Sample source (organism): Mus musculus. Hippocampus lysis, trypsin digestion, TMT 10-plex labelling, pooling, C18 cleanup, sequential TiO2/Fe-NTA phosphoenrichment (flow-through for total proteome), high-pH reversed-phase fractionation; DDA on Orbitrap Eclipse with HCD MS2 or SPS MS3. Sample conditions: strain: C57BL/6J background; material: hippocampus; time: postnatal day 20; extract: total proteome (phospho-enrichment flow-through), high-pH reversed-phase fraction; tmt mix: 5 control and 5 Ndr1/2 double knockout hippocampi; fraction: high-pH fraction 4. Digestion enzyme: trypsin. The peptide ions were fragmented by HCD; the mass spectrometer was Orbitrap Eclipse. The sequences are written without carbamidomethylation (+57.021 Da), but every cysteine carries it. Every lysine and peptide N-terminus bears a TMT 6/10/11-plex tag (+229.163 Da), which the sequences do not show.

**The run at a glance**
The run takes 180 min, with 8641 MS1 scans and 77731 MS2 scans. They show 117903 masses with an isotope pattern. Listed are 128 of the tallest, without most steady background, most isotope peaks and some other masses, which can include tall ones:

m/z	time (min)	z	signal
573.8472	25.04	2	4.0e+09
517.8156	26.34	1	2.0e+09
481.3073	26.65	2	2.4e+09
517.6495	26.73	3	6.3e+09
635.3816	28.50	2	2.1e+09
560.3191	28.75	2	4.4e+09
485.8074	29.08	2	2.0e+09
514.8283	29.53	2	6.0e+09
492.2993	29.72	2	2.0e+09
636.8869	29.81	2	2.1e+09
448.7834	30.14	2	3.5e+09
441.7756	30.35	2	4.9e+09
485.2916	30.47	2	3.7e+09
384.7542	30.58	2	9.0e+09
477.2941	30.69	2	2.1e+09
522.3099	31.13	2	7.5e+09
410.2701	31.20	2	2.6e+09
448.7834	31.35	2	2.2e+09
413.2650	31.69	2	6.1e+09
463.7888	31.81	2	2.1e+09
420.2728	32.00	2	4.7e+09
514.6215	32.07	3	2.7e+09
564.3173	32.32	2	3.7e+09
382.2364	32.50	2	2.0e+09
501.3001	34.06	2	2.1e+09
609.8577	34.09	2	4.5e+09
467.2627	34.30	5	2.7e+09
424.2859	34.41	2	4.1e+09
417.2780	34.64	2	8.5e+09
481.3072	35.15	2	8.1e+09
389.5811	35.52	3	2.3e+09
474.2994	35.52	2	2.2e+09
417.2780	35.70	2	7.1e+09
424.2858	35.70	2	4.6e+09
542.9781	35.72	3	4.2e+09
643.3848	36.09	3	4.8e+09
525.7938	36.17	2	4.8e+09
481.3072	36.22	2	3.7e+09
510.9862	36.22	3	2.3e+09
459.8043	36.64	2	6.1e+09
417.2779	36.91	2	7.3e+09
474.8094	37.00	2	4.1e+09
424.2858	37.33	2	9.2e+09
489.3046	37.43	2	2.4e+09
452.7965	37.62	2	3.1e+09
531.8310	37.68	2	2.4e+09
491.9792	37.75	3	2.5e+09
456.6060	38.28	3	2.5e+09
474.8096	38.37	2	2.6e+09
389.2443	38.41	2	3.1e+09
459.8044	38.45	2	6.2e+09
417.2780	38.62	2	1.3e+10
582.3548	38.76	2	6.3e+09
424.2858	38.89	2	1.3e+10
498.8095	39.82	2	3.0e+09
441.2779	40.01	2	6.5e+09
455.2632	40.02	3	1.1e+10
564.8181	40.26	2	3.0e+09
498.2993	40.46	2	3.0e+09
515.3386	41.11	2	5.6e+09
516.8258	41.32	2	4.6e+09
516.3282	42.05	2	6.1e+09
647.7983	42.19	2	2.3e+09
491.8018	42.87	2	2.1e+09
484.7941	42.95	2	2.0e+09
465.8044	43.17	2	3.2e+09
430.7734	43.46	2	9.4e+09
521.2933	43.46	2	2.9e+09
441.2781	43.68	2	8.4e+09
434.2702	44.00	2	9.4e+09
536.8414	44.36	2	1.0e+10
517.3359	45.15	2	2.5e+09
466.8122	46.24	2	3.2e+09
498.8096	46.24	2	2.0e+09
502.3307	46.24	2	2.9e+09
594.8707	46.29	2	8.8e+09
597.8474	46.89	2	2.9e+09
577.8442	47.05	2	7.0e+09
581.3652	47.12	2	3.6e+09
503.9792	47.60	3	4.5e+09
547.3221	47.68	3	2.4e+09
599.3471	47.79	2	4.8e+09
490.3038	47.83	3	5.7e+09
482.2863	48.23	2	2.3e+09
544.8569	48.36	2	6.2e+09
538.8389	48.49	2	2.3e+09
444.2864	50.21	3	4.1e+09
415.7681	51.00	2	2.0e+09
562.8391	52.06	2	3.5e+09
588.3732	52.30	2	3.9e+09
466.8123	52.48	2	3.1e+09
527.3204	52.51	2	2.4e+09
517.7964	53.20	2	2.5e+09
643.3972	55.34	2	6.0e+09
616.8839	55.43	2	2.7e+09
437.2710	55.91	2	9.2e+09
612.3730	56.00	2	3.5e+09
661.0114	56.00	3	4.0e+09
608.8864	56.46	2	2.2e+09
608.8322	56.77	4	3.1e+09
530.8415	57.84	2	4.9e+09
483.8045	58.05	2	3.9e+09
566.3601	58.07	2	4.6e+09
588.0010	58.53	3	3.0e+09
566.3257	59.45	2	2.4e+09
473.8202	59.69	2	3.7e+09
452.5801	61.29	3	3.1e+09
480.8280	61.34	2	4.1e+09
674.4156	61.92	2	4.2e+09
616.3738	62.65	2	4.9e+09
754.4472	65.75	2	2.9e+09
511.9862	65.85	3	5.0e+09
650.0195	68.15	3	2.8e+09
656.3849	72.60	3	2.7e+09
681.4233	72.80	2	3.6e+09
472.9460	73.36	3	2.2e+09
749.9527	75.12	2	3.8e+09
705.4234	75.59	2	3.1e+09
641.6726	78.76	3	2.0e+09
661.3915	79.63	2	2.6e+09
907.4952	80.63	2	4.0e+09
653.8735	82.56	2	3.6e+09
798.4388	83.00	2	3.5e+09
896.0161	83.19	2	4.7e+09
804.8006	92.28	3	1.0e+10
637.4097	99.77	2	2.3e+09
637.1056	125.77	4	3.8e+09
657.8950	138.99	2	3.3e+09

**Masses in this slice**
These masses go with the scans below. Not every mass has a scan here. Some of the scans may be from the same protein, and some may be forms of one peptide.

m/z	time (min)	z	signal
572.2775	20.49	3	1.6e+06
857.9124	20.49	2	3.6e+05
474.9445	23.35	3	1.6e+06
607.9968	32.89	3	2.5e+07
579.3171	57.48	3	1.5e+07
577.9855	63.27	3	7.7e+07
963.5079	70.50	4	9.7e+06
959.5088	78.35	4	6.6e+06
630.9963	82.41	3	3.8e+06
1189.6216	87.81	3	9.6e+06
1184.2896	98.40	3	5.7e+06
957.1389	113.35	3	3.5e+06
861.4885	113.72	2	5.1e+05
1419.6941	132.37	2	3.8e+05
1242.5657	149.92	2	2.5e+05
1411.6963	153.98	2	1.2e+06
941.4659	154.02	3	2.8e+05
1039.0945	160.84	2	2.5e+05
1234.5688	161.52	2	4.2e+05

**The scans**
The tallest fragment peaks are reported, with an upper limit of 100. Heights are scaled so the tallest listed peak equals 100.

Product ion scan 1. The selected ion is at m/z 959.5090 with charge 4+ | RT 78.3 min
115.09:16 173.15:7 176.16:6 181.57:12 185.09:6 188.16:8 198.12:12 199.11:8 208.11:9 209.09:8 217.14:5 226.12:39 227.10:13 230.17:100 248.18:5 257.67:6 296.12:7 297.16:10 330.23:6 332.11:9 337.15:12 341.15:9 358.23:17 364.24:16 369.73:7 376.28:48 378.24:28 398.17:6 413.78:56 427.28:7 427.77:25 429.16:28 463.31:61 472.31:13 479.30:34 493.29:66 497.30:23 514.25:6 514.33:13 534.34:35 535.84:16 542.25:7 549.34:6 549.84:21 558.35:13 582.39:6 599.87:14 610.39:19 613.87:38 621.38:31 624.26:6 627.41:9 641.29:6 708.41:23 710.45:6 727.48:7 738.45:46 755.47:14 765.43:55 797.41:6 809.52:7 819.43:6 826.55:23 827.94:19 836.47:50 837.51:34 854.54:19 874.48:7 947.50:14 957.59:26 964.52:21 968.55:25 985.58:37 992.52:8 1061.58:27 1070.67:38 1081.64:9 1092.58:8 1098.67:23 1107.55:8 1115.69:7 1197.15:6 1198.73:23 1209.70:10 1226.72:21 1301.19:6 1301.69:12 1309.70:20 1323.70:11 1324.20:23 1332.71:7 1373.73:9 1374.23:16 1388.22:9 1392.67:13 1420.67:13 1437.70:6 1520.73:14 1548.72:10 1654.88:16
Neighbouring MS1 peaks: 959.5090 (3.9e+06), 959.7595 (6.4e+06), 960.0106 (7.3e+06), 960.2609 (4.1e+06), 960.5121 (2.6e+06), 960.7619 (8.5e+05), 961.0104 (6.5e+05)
Best hit: QRLQVMIQPSEDIVRPENGPEQPQAGSSASK (99%)
From: Sodium- and chloride-dependent GABA transporter 1 (Slc6a1, P31648)
Peaks accounted for: 376.28 y1, 463.31 y2, 534.34 y3, 621.38 y4, 708.41 y5, 765.43 y6, 836.47 y7, 964.52 y8, 1061.58 y9, 358.23 b1, 514.33 b2, 257.67 b2(2+), 627.41 b3, 755.47 b4, 378.24 b4(2+), 854.54 b5, 427.77 b5(2+), 985.58 b6, 493.29 b6(2+), 1098.67 b7, 549.84 b7(2+), 1226.72 b8, 613.87 b8(2+), 1654.88 b12, 827.94 b12(2+), 1323.70 b21(2+), 819.43 y7-NH3, 947.50 y8-NH3, 497.30 b2-NH3, 610.39 b3-NH3, 738.45 b4-NH3, 369.73 b4-NH3(2+), 837.51 b5-NH3, 968.55 b6-NH3, 1081.64 b7-NH3, 1209.70 b8-NH3, 330.23 a1, 727.48 a4, 826.55 a5, 957.59 a6, 1070.67 a7, 1198.73 a8, 185.09 PS internal, 198.12 QP-CO internal, 199.11 PE-CO internal, 209.09 PE-H2O internal, 226.12 QP internal, 227.10 PE internal, 297.16 PQA internal, 332.11 SED internal, 341.15 PEN internal, 398.17 PENG internal, 429.16 PSED internal, 542.25 PSEDI internal, 624.26 PENGPE internal, 230.17 intact tag, 1324.20 b21(2+)+i

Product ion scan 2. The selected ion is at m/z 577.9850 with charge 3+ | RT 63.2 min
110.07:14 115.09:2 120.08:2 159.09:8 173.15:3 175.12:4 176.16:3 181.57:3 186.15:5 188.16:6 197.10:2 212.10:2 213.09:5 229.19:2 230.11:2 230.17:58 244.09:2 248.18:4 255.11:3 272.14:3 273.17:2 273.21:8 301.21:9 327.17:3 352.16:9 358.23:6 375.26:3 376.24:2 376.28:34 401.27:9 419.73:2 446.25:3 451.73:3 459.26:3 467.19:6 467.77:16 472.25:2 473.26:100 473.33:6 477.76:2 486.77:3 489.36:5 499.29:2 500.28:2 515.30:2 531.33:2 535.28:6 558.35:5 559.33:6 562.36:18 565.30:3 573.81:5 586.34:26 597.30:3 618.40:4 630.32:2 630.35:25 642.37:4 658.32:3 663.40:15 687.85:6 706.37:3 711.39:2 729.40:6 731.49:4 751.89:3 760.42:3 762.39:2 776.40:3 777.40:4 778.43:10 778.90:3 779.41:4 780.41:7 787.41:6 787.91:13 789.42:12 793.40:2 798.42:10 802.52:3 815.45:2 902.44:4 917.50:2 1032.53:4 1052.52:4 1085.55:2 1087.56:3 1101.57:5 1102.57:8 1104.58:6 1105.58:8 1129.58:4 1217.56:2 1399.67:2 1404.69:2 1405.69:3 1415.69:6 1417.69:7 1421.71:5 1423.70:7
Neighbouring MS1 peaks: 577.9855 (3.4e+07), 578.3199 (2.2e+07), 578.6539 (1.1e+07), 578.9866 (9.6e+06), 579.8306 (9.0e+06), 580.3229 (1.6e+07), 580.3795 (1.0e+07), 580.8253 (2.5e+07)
Best hit: AGDLPDRDTWK (99%)
From: Sodium- and chloride-dependent GABA transporter 1 (Slc6a1, P31648)
Peaks accounted for: 376.28 y1, 562.36 y2, 663.40 y3, 778.43 y4, 467.77 y5(2+), 573.81 y7(2+), 630.35 y8(2+), 301.21 b1, 358.23 b2, 473.26 b3, 586.34 b4, 798.42 b6, 477.76 b7(2+), 535.28 b8(2+), 273.17 y2-NH3(2+), 760.42 y4-H2O, 917.50 y5-NH3, 459.26 y5-NH3(2+), 1032.53 y6-NH3, 1129.58 y7-NH3, 565.30 y7-NH3(2+), 780.41 b6-H2O, 1052.52 b8-NH3, 273.21 a1, 558.35 a4, 213.09 PD internal, 272.14 DR internal, 159.09 immonium W, 230.17 intact tag
Likely also present: ESLM(+15.99)SHAIELK, 3+, precursor 577.99. Ions: 446.25 b2, 489.36 y2, 559.33 b3, 618.40 y3, 706.37 b4, 731.49 y4, 793.40 b5, 802.52 y5

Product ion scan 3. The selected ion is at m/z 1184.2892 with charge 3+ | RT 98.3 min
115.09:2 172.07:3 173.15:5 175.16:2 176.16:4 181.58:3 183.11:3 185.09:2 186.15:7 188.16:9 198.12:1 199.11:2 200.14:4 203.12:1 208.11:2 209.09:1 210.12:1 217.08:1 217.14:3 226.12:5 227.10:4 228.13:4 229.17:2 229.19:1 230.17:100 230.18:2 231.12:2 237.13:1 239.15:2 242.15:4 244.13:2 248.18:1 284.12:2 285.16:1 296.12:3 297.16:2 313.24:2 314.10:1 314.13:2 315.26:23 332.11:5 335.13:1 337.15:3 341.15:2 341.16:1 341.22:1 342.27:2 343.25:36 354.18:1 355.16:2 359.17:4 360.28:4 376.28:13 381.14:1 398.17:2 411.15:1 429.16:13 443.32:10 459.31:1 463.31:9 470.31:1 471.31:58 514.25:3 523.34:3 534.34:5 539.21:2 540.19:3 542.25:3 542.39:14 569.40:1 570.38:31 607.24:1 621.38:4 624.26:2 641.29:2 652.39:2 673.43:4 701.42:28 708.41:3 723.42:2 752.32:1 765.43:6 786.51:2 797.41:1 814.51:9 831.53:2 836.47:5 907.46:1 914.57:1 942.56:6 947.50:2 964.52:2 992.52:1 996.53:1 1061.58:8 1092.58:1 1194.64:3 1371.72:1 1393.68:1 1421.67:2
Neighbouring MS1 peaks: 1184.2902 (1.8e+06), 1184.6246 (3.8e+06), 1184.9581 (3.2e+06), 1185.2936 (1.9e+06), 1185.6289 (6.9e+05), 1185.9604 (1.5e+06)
Relative to scan 1, the neutral mass is about 284.16 Da lighter. Recurring here: that scan's y2, y3, y4, y5, y6, y7, y8 and y9. Shifted by that mass: that scan's b3 to 343.25 (b1 here), b4 to 471.31 (b2 here), b5 to 570.38 (b3 here), b6 to 701.42 (b4 here), b7 to 814.51 (b5 here).
Best hit: LQVMIQPSEDIVRPENGPEQPQAGSSASK (99%)
From: Sodium- and chloride-dependent GABA transporter 1 (Slc6a1, P31648)
Peaks accounted for: 376.28 y1, 463.31 y2, 534.34 y3, 621.38 y4, 708.41 y5, 765.43 y6, 836.47 y7, 964.52 y8, 1061.58 y9, 343.25 b1, 471.31 b2, 570.38 b3, 701.42 b4, 814.51 b5, 942.56 b6, 947.50 y8-NH3, 315.26 a1, 443.32 a2, 542.39 a3, 673.43 a4, 786.51 a5, 914.57 a6, 172.07 NG internal, 185.09 PS internal, 198.12 QP-CO internal, 199.11 PE-CO internal, 200.14 QV-CO internal, 203.12 VM-CO internal, 209.09 PE-H2O internal, 217.08 SE internal, 226.12 QP internal, 227.10 PE internal, 228.13 QV internal, 231.12 VM internal, 242.15 IQ internal, 284.12 GPE internal, 296.12 PSE-H2O internal, 297.16 PQA internal, 314.10 SED-H2O internal, 314.13 PSE internal, 332.11 SED internal, 337.15 PEQ-H2O internal, 341.15 PEN internal, 354.18 QPQ internal, 355.16 PEQ internal, 359.17 QVM internal, 398.17 PENG internal, 429.16 PSED internal, 542.25 PSEDI internal, 624.26 PENGPE internal, 230.17 intact tag

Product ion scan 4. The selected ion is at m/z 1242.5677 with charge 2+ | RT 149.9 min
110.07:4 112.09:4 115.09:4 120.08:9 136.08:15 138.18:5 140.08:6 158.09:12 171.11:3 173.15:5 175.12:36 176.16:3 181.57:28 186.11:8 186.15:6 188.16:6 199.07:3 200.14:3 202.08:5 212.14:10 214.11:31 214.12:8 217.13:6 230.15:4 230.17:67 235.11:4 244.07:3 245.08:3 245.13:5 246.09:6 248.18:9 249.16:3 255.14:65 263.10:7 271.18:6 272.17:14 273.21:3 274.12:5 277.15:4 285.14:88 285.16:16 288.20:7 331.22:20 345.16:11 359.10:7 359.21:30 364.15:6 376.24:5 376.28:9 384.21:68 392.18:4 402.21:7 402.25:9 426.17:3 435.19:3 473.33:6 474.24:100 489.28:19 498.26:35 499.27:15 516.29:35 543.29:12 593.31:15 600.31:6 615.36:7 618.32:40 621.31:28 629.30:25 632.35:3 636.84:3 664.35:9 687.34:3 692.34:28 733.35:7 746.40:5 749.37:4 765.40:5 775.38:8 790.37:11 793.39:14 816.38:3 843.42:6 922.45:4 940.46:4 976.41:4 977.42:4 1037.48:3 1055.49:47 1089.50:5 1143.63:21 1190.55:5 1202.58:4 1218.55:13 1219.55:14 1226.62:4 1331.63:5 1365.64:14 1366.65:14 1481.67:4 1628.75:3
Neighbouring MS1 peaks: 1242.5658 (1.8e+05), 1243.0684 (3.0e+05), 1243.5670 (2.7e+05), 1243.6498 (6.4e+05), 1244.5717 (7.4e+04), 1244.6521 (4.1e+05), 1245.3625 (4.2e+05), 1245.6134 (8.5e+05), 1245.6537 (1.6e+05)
Best hit: EDFATFDYILCM(+15.99)DESNLR (99%)
From: Low molecular weight phosphotyrosine protein phosphatase (Acp1, Q561M1)
Peaks accounted for: 175.12 y1, 288.20 y2, 489.28 y4, 618.32 y5, 733.35 y6, 359.21 b1, 474.24 b2, 621.31 b3, 692.34 b4, 793.39 b5, 940.46 b6, 1055.49 b7, 1218.55 b8, 1331.63 b9, 158.09 y1-NH3, 271.18 y2-NH3, 600.31 y5-H2O, 816.38 y7-CH4SO, 976.41 y8-CH4SO, 1089.50 y9-CH4SO, 1202.58 y10-CH4SO, 1365.64 y11-CH4SO, 775.38 b5-H2O, 922.45 b6-H2O, 1037.48 b7-H2O, 331.22 a1, 593.31 a3, 664.35 a4, 765.40 a5, 1190.55 a8, 364.15 TFD internal, 392.18 DYI internal, 426.17 FDY internal, 435.19 DFAT internal, 112.09 immonium R-NH3, 120.08 immonium F, 136.08 immonium Y, 230.17 intact tag, 977.42 y8-CH4SO+i, 1219.55 b8+i, 1366.65 y11-CH4SO+i

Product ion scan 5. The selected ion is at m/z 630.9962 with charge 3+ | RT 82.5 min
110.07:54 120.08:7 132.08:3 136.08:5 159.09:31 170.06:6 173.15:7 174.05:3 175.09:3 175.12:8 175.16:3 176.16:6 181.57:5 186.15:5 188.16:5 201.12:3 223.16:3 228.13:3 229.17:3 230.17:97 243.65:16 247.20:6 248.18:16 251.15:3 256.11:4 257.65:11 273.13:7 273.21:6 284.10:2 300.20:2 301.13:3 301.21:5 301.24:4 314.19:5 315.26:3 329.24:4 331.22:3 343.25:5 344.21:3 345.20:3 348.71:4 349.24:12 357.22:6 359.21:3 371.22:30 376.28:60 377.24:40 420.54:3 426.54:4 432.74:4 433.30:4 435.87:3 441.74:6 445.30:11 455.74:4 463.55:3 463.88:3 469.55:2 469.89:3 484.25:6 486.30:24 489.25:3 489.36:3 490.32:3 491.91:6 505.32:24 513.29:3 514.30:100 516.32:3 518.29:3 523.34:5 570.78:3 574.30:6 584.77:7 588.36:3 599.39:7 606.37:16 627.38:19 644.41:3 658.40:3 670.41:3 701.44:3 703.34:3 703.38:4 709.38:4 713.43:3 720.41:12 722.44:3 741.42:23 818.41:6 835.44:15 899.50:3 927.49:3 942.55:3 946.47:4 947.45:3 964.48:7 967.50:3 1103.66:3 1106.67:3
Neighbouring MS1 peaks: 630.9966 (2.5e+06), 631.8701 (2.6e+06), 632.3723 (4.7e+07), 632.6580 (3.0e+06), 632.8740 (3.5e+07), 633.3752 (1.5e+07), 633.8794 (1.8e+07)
Best hit: FHINWEDNTEK (99%)
From: Histone chaperone ASF1A (Asf1a, Q9CQE6)
Peaks accounted for: 376.28 y1, 505.32 y2, 606.37 y3, 720.41 y4, 835.44 y5, 964.48 y6, 377.24 b1, 514.30 b2, 257.65 b2(2+), 627.38 b3, 314.19 b3(2+), 741.42 b4, 371.22 b4(2+), 588.36 y3-H2O, 703.38 y4-NH3, 818.41 y5-NH3, 946.47 y6-H2O, 947.45 y6-NH3, 455.74 b5-NH3(2+), 349.24 a1, 486.30 a2, 599.39 a3, 713.43 a4, 223.16 HI-CO internal, 228.13 IN internal, 251.15 HI internal, 273.13 NW-CO internal, 301.13 NW internal, 110.07 immonium H, 120.08 immonium F, 159.09 immonium W, 230.17 intact tag

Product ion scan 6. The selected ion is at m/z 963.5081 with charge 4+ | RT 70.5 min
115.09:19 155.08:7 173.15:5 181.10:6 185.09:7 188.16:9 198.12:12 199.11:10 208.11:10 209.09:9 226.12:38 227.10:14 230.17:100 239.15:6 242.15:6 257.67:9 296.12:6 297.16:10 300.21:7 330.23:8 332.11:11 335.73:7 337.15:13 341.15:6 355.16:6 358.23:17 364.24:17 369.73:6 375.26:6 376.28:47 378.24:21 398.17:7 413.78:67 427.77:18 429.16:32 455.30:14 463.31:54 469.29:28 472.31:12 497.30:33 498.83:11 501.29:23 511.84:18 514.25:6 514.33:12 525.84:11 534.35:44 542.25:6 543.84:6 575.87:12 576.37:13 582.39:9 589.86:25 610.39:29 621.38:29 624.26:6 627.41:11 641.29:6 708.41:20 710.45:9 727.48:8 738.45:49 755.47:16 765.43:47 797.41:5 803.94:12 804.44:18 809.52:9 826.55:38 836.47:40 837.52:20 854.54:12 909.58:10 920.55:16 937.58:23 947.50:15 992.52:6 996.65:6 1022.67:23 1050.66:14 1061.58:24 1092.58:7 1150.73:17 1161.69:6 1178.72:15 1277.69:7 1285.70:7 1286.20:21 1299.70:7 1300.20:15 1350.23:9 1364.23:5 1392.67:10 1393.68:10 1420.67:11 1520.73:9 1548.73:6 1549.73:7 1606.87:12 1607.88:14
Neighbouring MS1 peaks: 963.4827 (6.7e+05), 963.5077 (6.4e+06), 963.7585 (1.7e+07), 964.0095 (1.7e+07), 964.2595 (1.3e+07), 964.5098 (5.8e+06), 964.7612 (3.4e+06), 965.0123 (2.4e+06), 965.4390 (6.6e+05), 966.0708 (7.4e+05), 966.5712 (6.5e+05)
Compared with scan 1, this peptide measures about 16.00 Da heavier. Shared peaks include scan 1's y1, y2, y3, y4, y5, y6, y7 and y9. Moved by the same mass, divided by the ion's charge: scan 1's b6(2+) to 501.29.
Best hit: QRLQVM(+15.99)IQPSEDIVRPENGPEQPQAGSSASK (90%)
From: Sodium- and chloride-dependent GABA transporter 1 (Slc6a1, P31648)
Peaks accounted for: 376.28 y1, 463.31 y2, 534.35 y3, 621.38 y4, 708.41 y5, 765.43 y6, 836.47 y7, 1061.58 y9, 358.23 b1, 514.33 b2, 257.67 b2(2+), 627.41 b3, 755.47 b4, 378.24 b4(2+), 854.54 b5, 427.77 b5(2+), 501.29 b6(2+), 947.50 y8-NH3, 497.30 b2-NH3, 610.39 b3-NH3, 738.45 b4-NH3, 369.73 b4-NH3(2+), 837.52 b5-NH3, 937.58 b6-CH4SO, 1050.66 b7-CH4SO, 1178.72 b8-CH4SO, 1606.87 b12-CH4SO, 330.23 a1, 727.48 a4, 826.55 a5, 297.16 PQA internal, 332.11 SED internal, 337.15 PEQ-H2O internal, 341.15 PEN internal, 355.16 PEQ internal, 398.17 PENG internal, 429.16 PSED internal, 542.25 PSEDI internal, 624.26 PENGPE internal, 230.17 intact tag, 1607.88 b12-CH4SO+i

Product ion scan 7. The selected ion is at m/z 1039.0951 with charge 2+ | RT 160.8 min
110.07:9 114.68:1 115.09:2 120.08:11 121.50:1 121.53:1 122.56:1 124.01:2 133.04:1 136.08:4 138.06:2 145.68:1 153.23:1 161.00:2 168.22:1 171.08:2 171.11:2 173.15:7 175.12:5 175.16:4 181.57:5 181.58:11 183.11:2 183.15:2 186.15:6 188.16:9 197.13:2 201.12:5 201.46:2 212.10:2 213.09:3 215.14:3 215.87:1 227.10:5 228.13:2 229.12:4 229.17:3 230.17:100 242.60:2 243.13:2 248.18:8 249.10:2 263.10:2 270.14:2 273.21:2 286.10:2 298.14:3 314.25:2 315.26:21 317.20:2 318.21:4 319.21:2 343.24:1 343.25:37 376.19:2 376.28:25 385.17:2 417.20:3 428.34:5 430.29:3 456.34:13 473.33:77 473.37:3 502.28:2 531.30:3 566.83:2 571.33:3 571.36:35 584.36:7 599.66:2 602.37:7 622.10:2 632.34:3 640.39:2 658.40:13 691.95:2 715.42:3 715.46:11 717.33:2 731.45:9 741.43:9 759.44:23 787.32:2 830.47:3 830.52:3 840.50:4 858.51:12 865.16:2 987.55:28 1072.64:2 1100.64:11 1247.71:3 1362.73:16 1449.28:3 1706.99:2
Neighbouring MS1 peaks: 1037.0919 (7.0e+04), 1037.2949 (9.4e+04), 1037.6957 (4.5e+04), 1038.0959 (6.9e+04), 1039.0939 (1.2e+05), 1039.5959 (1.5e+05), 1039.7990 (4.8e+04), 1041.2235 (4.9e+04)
Best hit: LLDSTVELFDIEPK (99%)
From: FERM, ARHGEF and pleckstrin domain-containing protein 2 (Farp2, Q91VS8)
Peaks accounted for: 376.28 y1, 473.33 y2, 602.37 y3, 715.46 y4, 343.25 b1, 456.34 b2, 571.36 b3, 658.40 b4, 759.44 b5, 858.51 b6, 987.55 b7, 1100.64 b8, 1247.71 b9, 1362.73 b10, 584.36 y3-H2O, 640.39 b4-H2O, 741.43 b5-H2O, 840.50 b6-H2O, 315.26 a1, 428.34 a2, 731.45 a5, 830.52 a6, 1072.64 a8, 183.11 TV-H2O internal, 201.12 TV internal, 215.14 EL-CO internal, 227.10 EP internal, 229.12 LD internal, 243.13 EL internal, 263.10 FD internal, 376.19 LFD internal, 417.20 LDST internal, 120.08 immonium F, 230.17 intact tag

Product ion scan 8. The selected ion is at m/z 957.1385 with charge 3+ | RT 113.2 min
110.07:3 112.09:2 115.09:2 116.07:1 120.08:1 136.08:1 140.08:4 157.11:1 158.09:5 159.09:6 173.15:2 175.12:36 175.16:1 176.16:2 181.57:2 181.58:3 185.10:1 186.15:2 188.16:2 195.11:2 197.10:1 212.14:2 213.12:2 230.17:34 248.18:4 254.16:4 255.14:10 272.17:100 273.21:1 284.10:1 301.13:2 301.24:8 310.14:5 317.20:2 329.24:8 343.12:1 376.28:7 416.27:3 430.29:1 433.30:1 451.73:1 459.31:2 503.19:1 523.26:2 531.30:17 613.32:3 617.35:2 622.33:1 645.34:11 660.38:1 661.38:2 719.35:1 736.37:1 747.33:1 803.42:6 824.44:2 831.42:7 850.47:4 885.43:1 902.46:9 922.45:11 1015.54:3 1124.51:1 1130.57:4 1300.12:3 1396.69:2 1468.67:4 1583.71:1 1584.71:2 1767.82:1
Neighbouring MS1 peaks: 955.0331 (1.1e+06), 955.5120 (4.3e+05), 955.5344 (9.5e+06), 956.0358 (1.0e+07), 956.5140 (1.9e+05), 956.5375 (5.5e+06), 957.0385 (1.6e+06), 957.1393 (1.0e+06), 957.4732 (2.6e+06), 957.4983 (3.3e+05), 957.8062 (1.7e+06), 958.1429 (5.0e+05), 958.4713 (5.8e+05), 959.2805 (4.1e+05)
Best hit: VSDNWAIDSSAVSDWNVGRPPDPR (90%)
From: Low molecular weight phosphotyrosine protein phosphatase (Acp1, Q561M1)
Peaks accounted for: 175.12 y1, 272.17 y2, 329.24 b1, 416.27 b2, 531.30 b3, 645.34 b4, 831.42 b5, 902.46 b6, 1015.54 b7, 1130.57 b8, 157.11 y1-H2O, 158.09 y1-NH3, 254.16 y2-H2O, 255.14 y2-NH3, 885.43 b6-NH3, 301.24 a1, 617.35 a4, 803.42 a5, 195.11 PP internal, 301.13 NW internal, 310.14 PPD internal, 503.19 SDNW internal, 112.09 immonium R-NH3, 159.09 immonium W, 230.17 intact tag

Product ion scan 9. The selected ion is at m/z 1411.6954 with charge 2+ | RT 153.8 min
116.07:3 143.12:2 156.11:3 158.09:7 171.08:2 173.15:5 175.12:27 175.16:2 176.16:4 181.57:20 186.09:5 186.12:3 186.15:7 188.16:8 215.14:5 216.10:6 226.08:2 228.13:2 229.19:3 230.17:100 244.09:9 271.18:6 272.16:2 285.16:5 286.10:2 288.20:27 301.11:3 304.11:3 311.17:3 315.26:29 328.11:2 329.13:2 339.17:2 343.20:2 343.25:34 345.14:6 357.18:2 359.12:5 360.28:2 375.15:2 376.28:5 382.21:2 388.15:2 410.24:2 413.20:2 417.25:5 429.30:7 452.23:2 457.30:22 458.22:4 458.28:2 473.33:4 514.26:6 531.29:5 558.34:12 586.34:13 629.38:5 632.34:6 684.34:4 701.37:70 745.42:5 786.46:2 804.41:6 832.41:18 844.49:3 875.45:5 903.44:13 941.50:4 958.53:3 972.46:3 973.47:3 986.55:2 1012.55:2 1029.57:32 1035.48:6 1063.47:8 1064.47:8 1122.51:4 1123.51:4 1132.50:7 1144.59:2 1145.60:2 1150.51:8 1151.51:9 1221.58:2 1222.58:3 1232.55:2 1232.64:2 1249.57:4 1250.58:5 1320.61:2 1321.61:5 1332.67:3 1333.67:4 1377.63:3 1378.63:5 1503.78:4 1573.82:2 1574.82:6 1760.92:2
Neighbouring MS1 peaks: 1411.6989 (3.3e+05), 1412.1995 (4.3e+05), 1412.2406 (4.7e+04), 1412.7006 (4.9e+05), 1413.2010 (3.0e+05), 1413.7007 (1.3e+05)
Best hit: LNEDMACSVAGITSDANVLTNELR (99%)
From: Proteasome subunit alpha type-4 (Psma4, Q9R1P0)
Peaks accounted for: 175.12 y1, 288.20 y2, 417.25 y3, 531.29 y4, 632.34 y5, 745.42 y6, 844.49 y7, 958.53 y8, 1029.57 y9, 1144.59 y10, 1332.67 y12, 1573.82 y15, 343.25 b1, 457.30 b2, 586.34 b3, 701.37 b4, 832.41 b5, 903.44 b6, 1063.47 b7, 1150.51 b8, 1249.57 b9, 1320.61 b10, 1377.63 b11, 158.09 y1-NH3, 271.18 y2-NH3, 514.26 y4-NH3, 941.50 y8-NH3, 1012.55 y9-NH3, 684.34 b4-NH3, 1132.50 b8-H2O, 1232.55 b9-NH3, 315.26 a1, 429.30 a2, 558.34 a3, 804.41 a5, 875.45 a6, 1035.48 a7, 1122.51 a8, 1221.58 a9, 186.09 AN internal, 215.14 IT internal, 216.10 TN internal, 226.08 NE-H2O internal, 228.13 VAG internal, 244.09 NE internal, 272.16 GIT internal, 285.16 ANV internal, 286.10 TSD-H2O internal, 301.11 DAN internal, 304.11 TSD internal, 339.17 NEL-H2O internal, 343.20 AGIT internal, 345.14 TNE internal, 357.18 NEL internal, 359.12 NED internal, 375.15 TSDA internal, 388.15 SDAN internal, 458.22 LTNE internal, 230.17 intact tag, 1064.47 b7+i, 1123.51 a8+i, 1145.60 y10+i, 1151.51 b8+i, 1250.58 b9+i, 1333.67 y12+i

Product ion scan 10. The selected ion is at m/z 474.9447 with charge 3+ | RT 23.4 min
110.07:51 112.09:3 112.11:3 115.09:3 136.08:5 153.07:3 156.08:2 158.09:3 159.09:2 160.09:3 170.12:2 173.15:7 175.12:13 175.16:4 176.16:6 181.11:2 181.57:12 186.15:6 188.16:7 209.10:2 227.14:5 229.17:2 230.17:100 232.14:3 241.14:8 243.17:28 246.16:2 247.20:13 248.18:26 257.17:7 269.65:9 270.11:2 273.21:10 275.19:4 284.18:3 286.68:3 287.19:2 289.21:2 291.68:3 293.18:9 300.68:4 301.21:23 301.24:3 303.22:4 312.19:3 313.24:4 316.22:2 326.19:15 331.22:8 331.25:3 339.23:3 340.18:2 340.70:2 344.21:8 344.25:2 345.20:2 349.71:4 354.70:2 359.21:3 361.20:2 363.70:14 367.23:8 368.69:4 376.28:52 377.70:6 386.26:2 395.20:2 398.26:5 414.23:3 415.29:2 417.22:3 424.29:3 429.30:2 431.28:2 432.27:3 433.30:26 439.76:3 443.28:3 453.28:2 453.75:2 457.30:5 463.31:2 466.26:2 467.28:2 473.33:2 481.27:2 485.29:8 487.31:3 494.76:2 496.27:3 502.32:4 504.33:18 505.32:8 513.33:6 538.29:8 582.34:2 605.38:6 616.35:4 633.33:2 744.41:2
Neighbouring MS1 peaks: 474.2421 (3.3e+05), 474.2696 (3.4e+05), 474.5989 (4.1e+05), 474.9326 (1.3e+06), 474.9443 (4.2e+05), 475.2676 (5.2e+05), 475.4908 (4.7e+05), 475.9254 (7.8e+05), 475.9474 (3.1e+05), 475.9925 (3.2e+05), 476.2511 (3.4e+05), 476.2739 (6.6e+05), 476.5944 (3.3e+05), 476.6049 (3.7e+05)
Best hit: NHGISTAHK (90%)
From: Low molecular weight phosphotyrosine protein phosphatase (Acp1, Q561M1)
Peaks accounted for: 376.28 y1, 513.33 y2, 257.17 y2(2+), 344.21 b1, 481.27 b2, 241.14 b2(2+), 538.29 b3, 269.65 b3(2+), 284.18 y3-NH3(2+), 316.22 a1, 453.28 a2, 110.07 immonium H, 230.17 intact tag

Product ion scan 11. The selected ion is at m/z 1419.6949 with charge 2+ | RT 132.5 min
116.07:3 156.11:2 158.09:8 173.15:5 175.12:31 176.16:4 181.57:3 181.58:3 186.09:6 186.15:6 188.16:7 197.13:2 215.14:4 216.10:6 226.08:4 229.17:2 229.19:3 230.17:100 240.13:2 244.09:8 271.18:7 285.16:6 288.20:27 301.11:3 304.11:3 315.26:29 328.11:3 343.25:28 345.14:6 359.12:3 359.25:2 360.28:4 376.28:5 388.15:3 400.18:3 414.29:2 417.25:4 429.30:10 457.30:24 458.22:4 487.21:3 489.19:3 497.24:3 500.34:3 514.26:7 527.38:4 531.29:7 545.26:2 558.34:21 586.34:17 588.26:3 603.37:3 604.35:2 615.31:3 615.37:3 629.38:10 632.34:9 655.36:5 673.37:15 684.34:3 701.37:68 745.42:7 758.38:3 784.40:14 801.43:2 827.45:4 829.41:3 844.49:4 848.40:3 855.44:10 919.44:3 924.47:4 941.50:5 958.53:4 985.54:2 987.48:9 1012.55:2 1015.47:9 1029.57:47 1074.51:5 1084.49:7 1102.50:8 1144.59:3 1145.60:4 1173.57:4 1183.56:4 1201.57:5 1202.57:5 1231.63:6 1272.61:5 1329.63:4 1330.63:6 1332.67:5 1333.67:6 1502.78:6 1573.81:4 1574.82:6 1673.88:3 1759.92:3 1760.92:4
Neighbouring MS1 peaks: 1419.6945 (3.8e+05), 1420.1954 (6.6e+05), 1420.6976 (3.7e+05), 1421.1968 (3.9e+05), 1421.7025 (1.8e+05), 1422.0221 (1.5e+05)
Against scan 9, this peptide measures about 16.00 Da heavier. The peaks in common include scan 9's y5, y6, y7, y8, y9, y10, y12 and y15. Shifted by that mass: that scan's b5 to 848.40, b6 to 919.44.
Best hit: LNEDM(+15.99)ACSVAGITSDANVLTNELR (99%)
From: Proteasome subunit alpha type-4 (Psma4, Q9R1P0)
Peaks accounted for: 175.12 y1, 288.20 y2, 417.25 y3, 531.29 y4, 632.34 y5, 745.42 y6, 844.49 y7, 958.53 y8, 1029.57 y9, 1144.59 y10, 1231.63 y11, 1332.67 y12, 1502.78 y14, 1573.81 y15, 1759.92 y17, 343.25 b1, 457.30 b2, 586.34 b3, 701.37 b4, 848.40 b5, 919.44 b6, 158.09 y1-NH3, 271.18 y2-NH3, 514.26 y4-NH3, 615.31 y5-NH3, 941.50 y8-NH3, 1012.55 y9-NH3, 987.48 y19-NH3(2+), 684.34 b4-NH3, 784.40 b5-CH4SO, 855.44 b6-CH4SO, 1015.47 b7-CH4SO, 1102.50 b8-CH4SO, 1201.57 b9-CH4SO, 1272.61 b10-CH4SO, 1329.63 b11-CH4SO, 315.26 a1, 429.30 a2, 558.34 a3, 673.37 a4, 186.09 AN internal, 197.13 IT-H2O internal, 215.14 IT internal, 216.10 TN internal, 226.08 NE-H2O internal, 244.09 NE internal, 285.16 ANV internal, 301.11 DAN internal, 304.11 TSD internal, 345.14 TNE internal, 359.12 NED internal, 388.15 SDAN internal, 400.18 DANV internal, 458.22 LTNE internal, 230.17 intact tag, 1145.60 y10+i, 1202.57 b9-CH4SO+i, 1330.63 b11-CH4SO+i, 1333.67 y12+i, 1574.82 y15+i, 1760.92 y17+i

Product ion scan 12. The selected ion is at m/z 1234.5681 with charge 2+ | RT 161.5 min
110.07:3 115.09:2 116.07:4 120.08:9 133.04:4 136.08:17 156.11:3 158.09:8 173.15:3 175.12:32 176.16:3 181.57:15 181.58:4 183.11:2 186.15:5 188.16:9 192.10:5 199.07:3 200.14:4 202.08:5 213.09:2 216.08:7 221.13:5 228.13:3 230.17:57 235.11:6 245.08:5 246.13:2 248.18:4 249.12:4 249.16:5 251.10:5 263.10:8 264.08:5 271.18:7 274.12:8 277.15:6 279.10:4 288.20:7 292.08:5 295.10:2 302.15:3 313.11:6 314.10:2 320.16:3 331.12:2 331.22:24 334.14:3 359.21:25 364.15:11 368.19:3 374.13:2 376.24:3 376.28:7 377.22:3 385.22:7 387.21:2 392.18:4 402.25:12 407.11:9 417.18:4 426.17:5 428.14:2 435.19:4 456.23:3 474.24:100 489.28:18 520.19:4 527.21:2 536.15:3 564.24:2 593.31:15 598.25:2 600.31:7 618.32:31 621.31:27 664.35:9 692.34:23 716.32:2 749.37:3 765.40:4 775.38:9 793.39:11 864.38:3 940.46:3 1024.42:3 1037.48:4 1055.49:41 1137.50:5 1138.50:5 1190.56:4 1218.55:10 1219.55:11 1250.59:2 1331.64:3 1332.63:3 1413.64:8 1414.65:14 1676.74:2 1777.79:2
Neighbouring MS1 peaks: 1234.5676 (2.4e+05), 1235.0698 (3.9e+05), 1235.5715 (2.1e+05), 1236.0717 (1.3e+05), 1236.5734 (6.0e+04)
Relative to scan 4, the neutral mass is about 16.00 Da lighter. Recurring here: that scan's b6, b7, b8, b9, y1, y2, y4 and y5.
Best hit: EDFATFDYILCMDESNLR (99%)
From: Low molecular weight phosphotyrosine protein phosphatase (Acp1, Q561M1)
Peaks accounted for: 175.12 y1, 288.20 y2, 489.28 y4, 618.32 y5, 864.38 y7, 1024.42 y8, 1137.50 y9, 1250.59 y10, 1413.64 y11, 359.21 b1, 474.24 b2, 621.31 b3, 692.34 b4, 793.39 b5, 940.46 b6, 1055.49 b7, 1218.55 b8, 1331.64 b9, 158.09 y1-NH3, 271.18 y2-NH3, 385.22 y3-NH3, 600.31 y5-H2O, 716.32 y6-NH3, 456.23 b2-H2O, 775.38 b5-H2O, 1037.48 b7-H2O, 331.22 a1, 593.31 a3, 664.35 a4, 765.40 a5, 1190.56 a8, 200.14 NL-CO internal, 202.08 SN internal, 221.13 TF-CO internal, 228.13 NL internal, 235.11 DF-CO internal, 245.08 DE internal, 246.13 LC-CO internal, 249.12 TF internal, 249.16 YI-CO internal, 251.10 DY-CO internal, 263.10 DF internal, 264.08 CM-CO internal, 274.12 LC internal, 277.15 YI internal, 279.10 DY internal, 292.08 CM internal, 302.15 FAT-H2O internal, 313.11 ESN-H2O internal, 320.16 FAT internal, 331.12 ESN internal, 334.14 DFA internal, 364.15 TFD internal, 387.21 ILC internal, 392.18 DYI internal, 407.11 CMD internal, 426.17 FDY internal, 435.19 DFAT internal, 520.19 LCMD internal, 527.21 TFDY internal, 536.15 CMDE internal, 120.08 immonium F, 133.04 immonium C(cam), 136.08 immonium Y, 230.17 intact tag, 1138.50 y9+i, 1219.55 b8+i, 1332.63 b9+i, 1414.65 y11+i

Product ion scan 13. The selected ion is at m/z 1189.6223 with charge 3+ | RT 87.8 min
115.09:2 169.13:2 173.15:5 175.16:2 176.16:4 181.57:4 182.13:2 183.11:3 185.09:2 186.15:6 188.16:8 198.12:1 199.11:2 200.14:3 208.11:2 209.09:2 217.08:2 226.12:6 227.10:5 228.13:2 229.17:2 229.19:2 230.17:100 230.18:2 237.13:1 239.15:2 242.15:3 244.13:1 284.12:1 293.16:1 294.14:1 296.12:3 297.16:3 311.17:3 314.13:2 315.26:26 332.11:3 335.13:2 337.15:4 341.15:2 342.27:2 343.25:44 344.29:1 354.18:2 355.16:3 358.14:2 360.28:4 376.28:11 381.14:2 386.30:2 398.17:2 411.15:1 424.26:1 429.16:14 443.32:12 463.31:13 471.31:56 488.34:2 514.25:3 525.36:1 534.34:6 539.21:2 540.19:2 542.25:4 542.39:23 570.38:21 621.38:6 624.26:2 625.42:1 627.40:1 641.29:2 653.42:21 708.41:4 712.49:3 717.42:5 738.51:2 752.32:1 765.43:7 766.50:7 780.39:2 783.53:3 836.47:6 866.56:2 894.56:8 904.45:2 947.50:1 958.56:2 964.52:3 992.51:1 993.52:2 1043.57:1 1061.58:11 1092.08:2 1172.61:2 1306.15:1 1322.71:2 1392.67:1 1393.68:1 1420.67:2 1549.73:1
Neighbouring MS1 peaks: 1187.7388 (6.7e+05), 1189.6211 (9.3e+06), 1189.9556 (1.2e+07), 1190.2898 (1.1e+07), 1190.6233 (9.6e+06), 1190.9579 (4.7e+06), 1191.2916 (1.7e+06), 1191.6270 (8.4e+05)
Compared with scan 3, the neutral mass is about 16.00 Da heavier. Recurring here: scan 3's y2, y3, y4, y5, y6, y7, y8 and y9. Moved by the same mass: scan 3's b4 to 717.42, b6 to 958.56.
Best hit: LQVM(+15.99)IQPSEDIVRPENGPEQPQAGSSASK (99%)
From: Sodium- and chloride-dependent GABA transporter 1 (Slc6a1, P31648)
Peaks accounted for: 376.28 y1, 463.31 y2, 534.34 y3, 621.38 y4, 708.41 y5, 765.43 y6, 836.47 y7, 964.52 y8, 1061.58 y9, 343.25 b1, 471.31 b2, 570.38 b3, 717.42 b4, 958.56 b6, 947.50 y8-NH3, 1043.57 y9-H2O, 1172.61 y10-NH3, 653.42 b4-CH4SO, 766.50 b5-CH4SO, 894.56 b6-CH4SO, 1322.71 b10-CH4SO, 315.26 a1, 443.32 a2, 542.39 a3, 185.09 PS internal, 198.12 QP-CO internal, 199.11 PE-CO internal, 200.14 QV-CO internal, 209.09 PE-H2O internal, 217.08 SE internal, 226.12 QP internal, 227.10 PE internal, 228.13 QV internal, 242.15 IQ internal, 284.12 GPE internal, 296.12 PSE-H2O internal, 297.16 PQA internal, 314.13 PSE internal, 332.11 SED internal, 337.15 PEQ-H2O internal, 341.15 PEN internal, 354.18 QPQ internal, 355.16 PEQ internal, 398.17 PENG internal, 429.16 PSED internal, 542.25 PSEDI internal, 624.26 PENGPE internal, 230.17 intact tag

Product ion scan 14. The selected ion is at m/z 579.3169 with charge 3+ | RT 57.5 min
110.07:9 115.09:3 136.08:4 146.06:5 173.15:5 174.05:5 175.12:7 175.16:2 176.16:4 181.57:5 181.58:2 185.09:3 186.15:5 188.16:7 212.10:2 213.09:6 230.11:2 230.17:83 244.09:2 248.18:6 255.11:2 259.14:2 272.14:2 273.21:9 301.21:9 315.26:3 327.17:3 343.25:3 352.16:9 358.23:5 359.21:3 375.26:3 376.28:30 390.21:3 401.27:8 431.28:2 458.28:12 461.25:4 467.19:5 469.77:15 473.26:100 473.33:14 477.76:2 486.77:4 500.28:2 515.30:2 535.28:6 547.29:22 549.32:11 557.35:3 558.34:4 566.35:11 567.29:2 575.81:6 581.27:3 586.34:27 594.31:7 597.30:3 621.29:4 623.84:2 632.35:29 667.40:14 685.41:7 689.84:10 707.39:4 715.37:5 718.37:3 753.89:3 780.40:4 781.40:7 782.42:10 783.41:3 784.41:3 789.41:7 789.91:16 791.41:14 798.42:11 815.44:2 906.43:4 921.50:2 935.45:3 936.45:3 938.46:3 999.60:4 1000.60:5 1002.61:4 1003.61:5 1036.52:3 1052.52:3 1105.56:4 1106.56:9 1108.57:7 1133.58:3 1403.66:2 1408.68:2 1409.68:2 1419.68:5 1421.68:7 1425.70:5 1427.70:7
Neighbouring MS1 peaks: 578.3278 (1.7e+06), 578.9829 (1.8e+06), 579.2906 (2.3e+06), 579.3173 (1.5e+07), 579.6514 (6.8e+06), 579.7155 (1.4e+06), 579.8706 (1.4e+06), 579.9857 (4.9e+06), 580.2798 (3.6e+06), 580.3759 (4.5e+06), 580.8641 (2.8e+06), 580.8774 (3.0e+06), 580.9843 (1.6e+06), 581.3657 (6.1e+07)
Compared with scan 2, the neutral mass is about 4.00 Da heavier. Recurring here: scan 2's b1, b2, b3, b4, b6, b7(2+), b8(2+) and y1. Shifted by that mass, divided by the ion's charge: scan 2's y2 to 566.35, y3 to 667.40, y4 to 782.42, y5(2+) to 469.77, y7(2+) to 575.81.
Best hit: AGDLPDRDTW(+3.99)K (90%)
From: Sodium- and chloride-dependent GABA transporter 1 (Slc6a1, P31648)
Peaks accounted for: 376.28 y1, 566.35 y2, 667.40 y3, 782.42 y4, 469.77 y5(2+), 575.81 y7(2+), 632.35 y8(2+), 718.37 y10(2+), 301.21 b1, 358.23 b2, 473.26 b3, 586.34 b4, 798.42 b6, 477.76 b7(2+), 535.28 b8(2+), 549.32 y2-NH3, 921.50 y5-NH3, 461.25 y5-NH3(2+), 1036.52 y6-NH3, 1133.58 y7-NH3, 567.29 y7-NH3(2+), 623.84 y8-NH3(2+), 780.40 b6-H2O, 1052.52 b8-NH3, 273.21 a1, 558.34 a4, 185.09 PD-CO internal, 213.09 PD internal, 272.14 DR internal, 230.17 intact tag

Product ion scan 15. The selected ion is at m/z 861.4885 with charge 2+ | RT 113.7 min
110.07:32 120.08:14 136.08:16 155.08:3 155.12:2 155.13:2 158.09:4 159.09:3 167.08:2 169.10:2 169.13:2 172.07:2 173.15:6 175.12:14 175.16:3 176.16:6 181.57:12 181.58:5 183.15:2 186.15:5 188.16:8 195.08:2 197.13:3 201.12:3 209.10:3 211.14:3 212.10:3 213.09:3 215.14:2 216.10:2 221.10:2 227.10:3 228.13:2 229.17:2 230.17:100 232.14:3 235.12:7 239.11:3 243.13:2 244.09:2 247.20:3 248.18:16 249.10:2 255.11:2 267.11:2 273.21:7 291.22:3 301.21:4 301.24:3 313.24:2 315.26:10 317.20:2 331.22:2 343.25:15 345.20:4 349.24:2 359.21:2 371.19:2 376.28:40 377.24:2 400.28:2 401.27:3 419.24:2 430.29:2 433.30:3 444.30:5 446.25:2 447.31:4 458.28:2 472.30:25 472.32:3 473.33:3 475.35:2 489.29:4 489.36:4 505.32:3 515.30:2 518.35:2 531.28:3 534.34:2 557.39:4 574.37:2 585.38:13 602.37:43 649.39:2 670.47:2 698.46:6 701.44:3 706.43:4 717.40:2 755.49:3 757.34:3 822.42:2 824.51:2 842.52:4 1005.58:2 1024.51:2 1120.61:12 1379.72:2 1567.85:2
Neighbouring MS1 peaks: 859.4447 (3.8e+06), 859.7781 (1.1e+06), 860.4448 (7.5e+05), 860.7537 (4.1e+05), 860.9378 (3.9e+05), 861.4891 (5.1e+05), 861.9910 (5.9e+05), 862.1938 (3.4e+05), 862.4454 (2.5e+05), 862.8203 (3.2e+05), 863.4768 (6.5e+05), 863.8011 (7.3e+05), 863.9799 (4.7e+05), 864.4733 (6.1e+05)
Best hit: IELLGSYDPQ(+0.98)K (99%)
From: Low molecular weight phosphotyrosine protein phosphatase (Acp1, Q561M1)
Peaks accounted for: 376.28 y1, 505.32 y2, 602.37 y3, 717.40 y4, 1024.51 y7, 1379.72 y10, 343.25 b1, 472.30 b2, 585.38 b3, 698.46 b4, 755.49 b5, 842.52 b6, 1005.58 b7, 1120.61 b8, 824.51 b6-H2O, 315.26 a1, 444.30 a2, 557.39 a3, 670.47 a4, 136.08 immonium Y, 230.17 intact tag

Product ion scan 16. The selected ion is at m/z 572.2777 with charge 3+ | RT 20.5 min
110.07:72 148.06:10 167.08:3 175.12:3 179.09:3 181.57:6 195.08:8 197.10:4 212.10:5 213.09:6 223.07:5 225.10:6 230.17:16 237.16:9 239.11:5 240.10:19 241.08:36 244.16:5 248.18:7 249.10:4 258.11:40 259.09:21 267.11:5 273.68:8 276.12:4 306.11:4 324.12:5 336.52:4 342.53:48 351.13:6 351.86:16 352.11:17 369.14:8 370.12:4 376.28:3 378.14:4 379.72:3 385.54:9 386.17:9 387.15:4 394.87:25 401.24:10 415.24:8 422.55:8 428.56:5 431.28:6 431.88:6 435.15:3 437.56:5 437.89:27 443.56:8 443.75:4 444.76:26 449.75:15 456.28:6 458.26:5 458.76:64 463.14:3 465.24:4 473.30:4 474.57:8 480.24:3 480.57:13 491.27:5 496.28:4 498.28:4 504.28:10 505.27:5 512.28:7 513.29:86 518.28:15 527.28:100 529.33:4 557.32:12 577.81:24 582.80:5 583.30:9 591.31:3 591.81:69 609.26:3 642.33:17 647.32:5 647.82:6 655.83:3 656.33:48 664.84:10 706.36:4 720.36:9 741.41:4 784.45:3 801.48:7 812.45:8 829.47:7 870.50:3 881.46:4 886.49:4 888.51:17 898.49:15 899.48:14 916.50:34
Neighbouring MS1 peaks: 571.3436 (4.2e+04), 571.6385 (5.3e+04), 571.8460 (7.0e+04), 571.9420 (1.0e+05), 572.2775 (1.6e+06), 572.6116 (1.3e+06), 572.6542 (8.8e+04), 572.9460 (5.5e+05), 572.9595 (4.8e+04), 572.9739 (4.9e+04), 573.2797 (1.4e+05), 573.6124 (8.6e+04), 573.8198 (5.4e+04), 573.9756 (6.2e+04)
Best hit: SRTPSASHEEQQE (99%)
From: Small glutamine-rich tetratricopeptide repeat-containing protein alpha (Sgta, Q8BJU0)
Peaks accounted for: 148.06 y1, 276.12 y2, 473.30 b2, 237.16 b2(2+), 379.72 b5(2+), 829.47 b6, 415.24 b6(2+), 916.50 b7, 458.76 b7(2+), 527.28 b8(2+), 591.81 b9(2+), 656.33 b10(2+), 720.36 b11(2+), 258.11 y2-H2O, 259.09 y2-NH3, 386.17 y3-H2O, 387.15 y3-NH3, 456.28 b2-NH3, 557.32 b3-NH3, 741.41 b5-NH3, 812.45 b6-NH3, 898.49 b7-H2O, 899.48 b7-NH3, 449.75 b7-H2O(2+), 518.28 b8-H2O(2+), 582.80 b9-H2O(2+), 583.30 b9-NH3(2+), 647.32 b10-H2O(2+), 647.82 b10-NH3(2+), 801.48 a6, 888.51 a7, 197.10 SH-CO internal, 225.10 SH internal, 239.11 HE-CO internal, 249.10 HE-H2O internal, 267.11 HE internal, 609.26 PSASHE internal, 110.07 immonium H, 230.17 intact tag

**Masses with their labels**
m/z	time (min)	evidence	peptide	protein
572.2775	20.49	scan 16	SRTPSASHEEQQE	Sgta
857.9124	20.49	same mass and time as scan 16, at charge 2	SRTPSASHEEQQE	Sgta
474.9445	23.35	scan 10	NHGISTAHK	Acp1
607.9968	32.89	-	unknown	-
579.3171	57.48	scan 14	AGDLPDRDTW(+3.99)K	Slc6a1
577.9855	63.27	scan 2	AGDLPDRDTWK	Slc6a1
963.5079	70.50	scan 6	QRLQVM(+15.99)IQPSEDIVRPENGPEQPQAGSSASK	Slc6a1
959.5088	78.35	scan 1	QRLQVMIQPSEDIVRPENGPEQPQAGSSASK	Slc6a1
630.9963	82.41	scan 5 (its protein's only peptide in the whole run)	FHINWEDNTEK	Asf1a (rests on one peptide)
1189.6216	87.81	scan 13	LQVM(+15.99)IQPSEDIVRPENGPEQPQAGSSASK	Slc6a1
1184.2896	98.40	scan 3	LQVMIQPSEDIVRPENGPEQPQAGSSASK	Slc6a1
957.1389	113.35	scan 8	VSDNWAIDSSAVSDWNVGRPPDPR	Acp1
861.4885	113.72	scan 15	IELLGSYDPQ(+0.98)K	Acp1
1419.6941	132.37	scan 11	LNEDM(+15.99)ACSVAGITSDANVLTNELR	Psma4
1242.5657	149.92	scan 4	EDFATFDYILCM(+15.99)DESNLR	Acp1
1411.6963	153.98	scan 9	LNEDMACSVAGITSDANVLTNELR	Psma4
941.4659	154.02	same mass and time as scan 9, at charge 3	LNEDMACSVAGITSDANVLTNELR	Psma4
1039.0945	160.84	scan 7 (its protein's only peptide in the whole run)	LLDSTVELFDIEPK	Farp2 (rests on one peptide)
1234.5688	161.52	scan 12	EDFATFDYILCMDESNLR	Acp1

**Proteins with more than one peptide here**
- Scans 1, 2, 3, 6, 13 and 14: 3 peptides of Sodium- and chloride-dependent GABA transporter 1 (Slc6a1, P31648). These scans cover residues 38-48 and 565-595 of its 599 residues.
- Scans 4, 8, 10, 12 and 15: 4 peptides of Low molecular weight phosphotyrosine protein phosphatase (Acp1, Q561M1). These scans cover residues 36-59, 66-74, 81-98 and 114-124 of its 158 residues.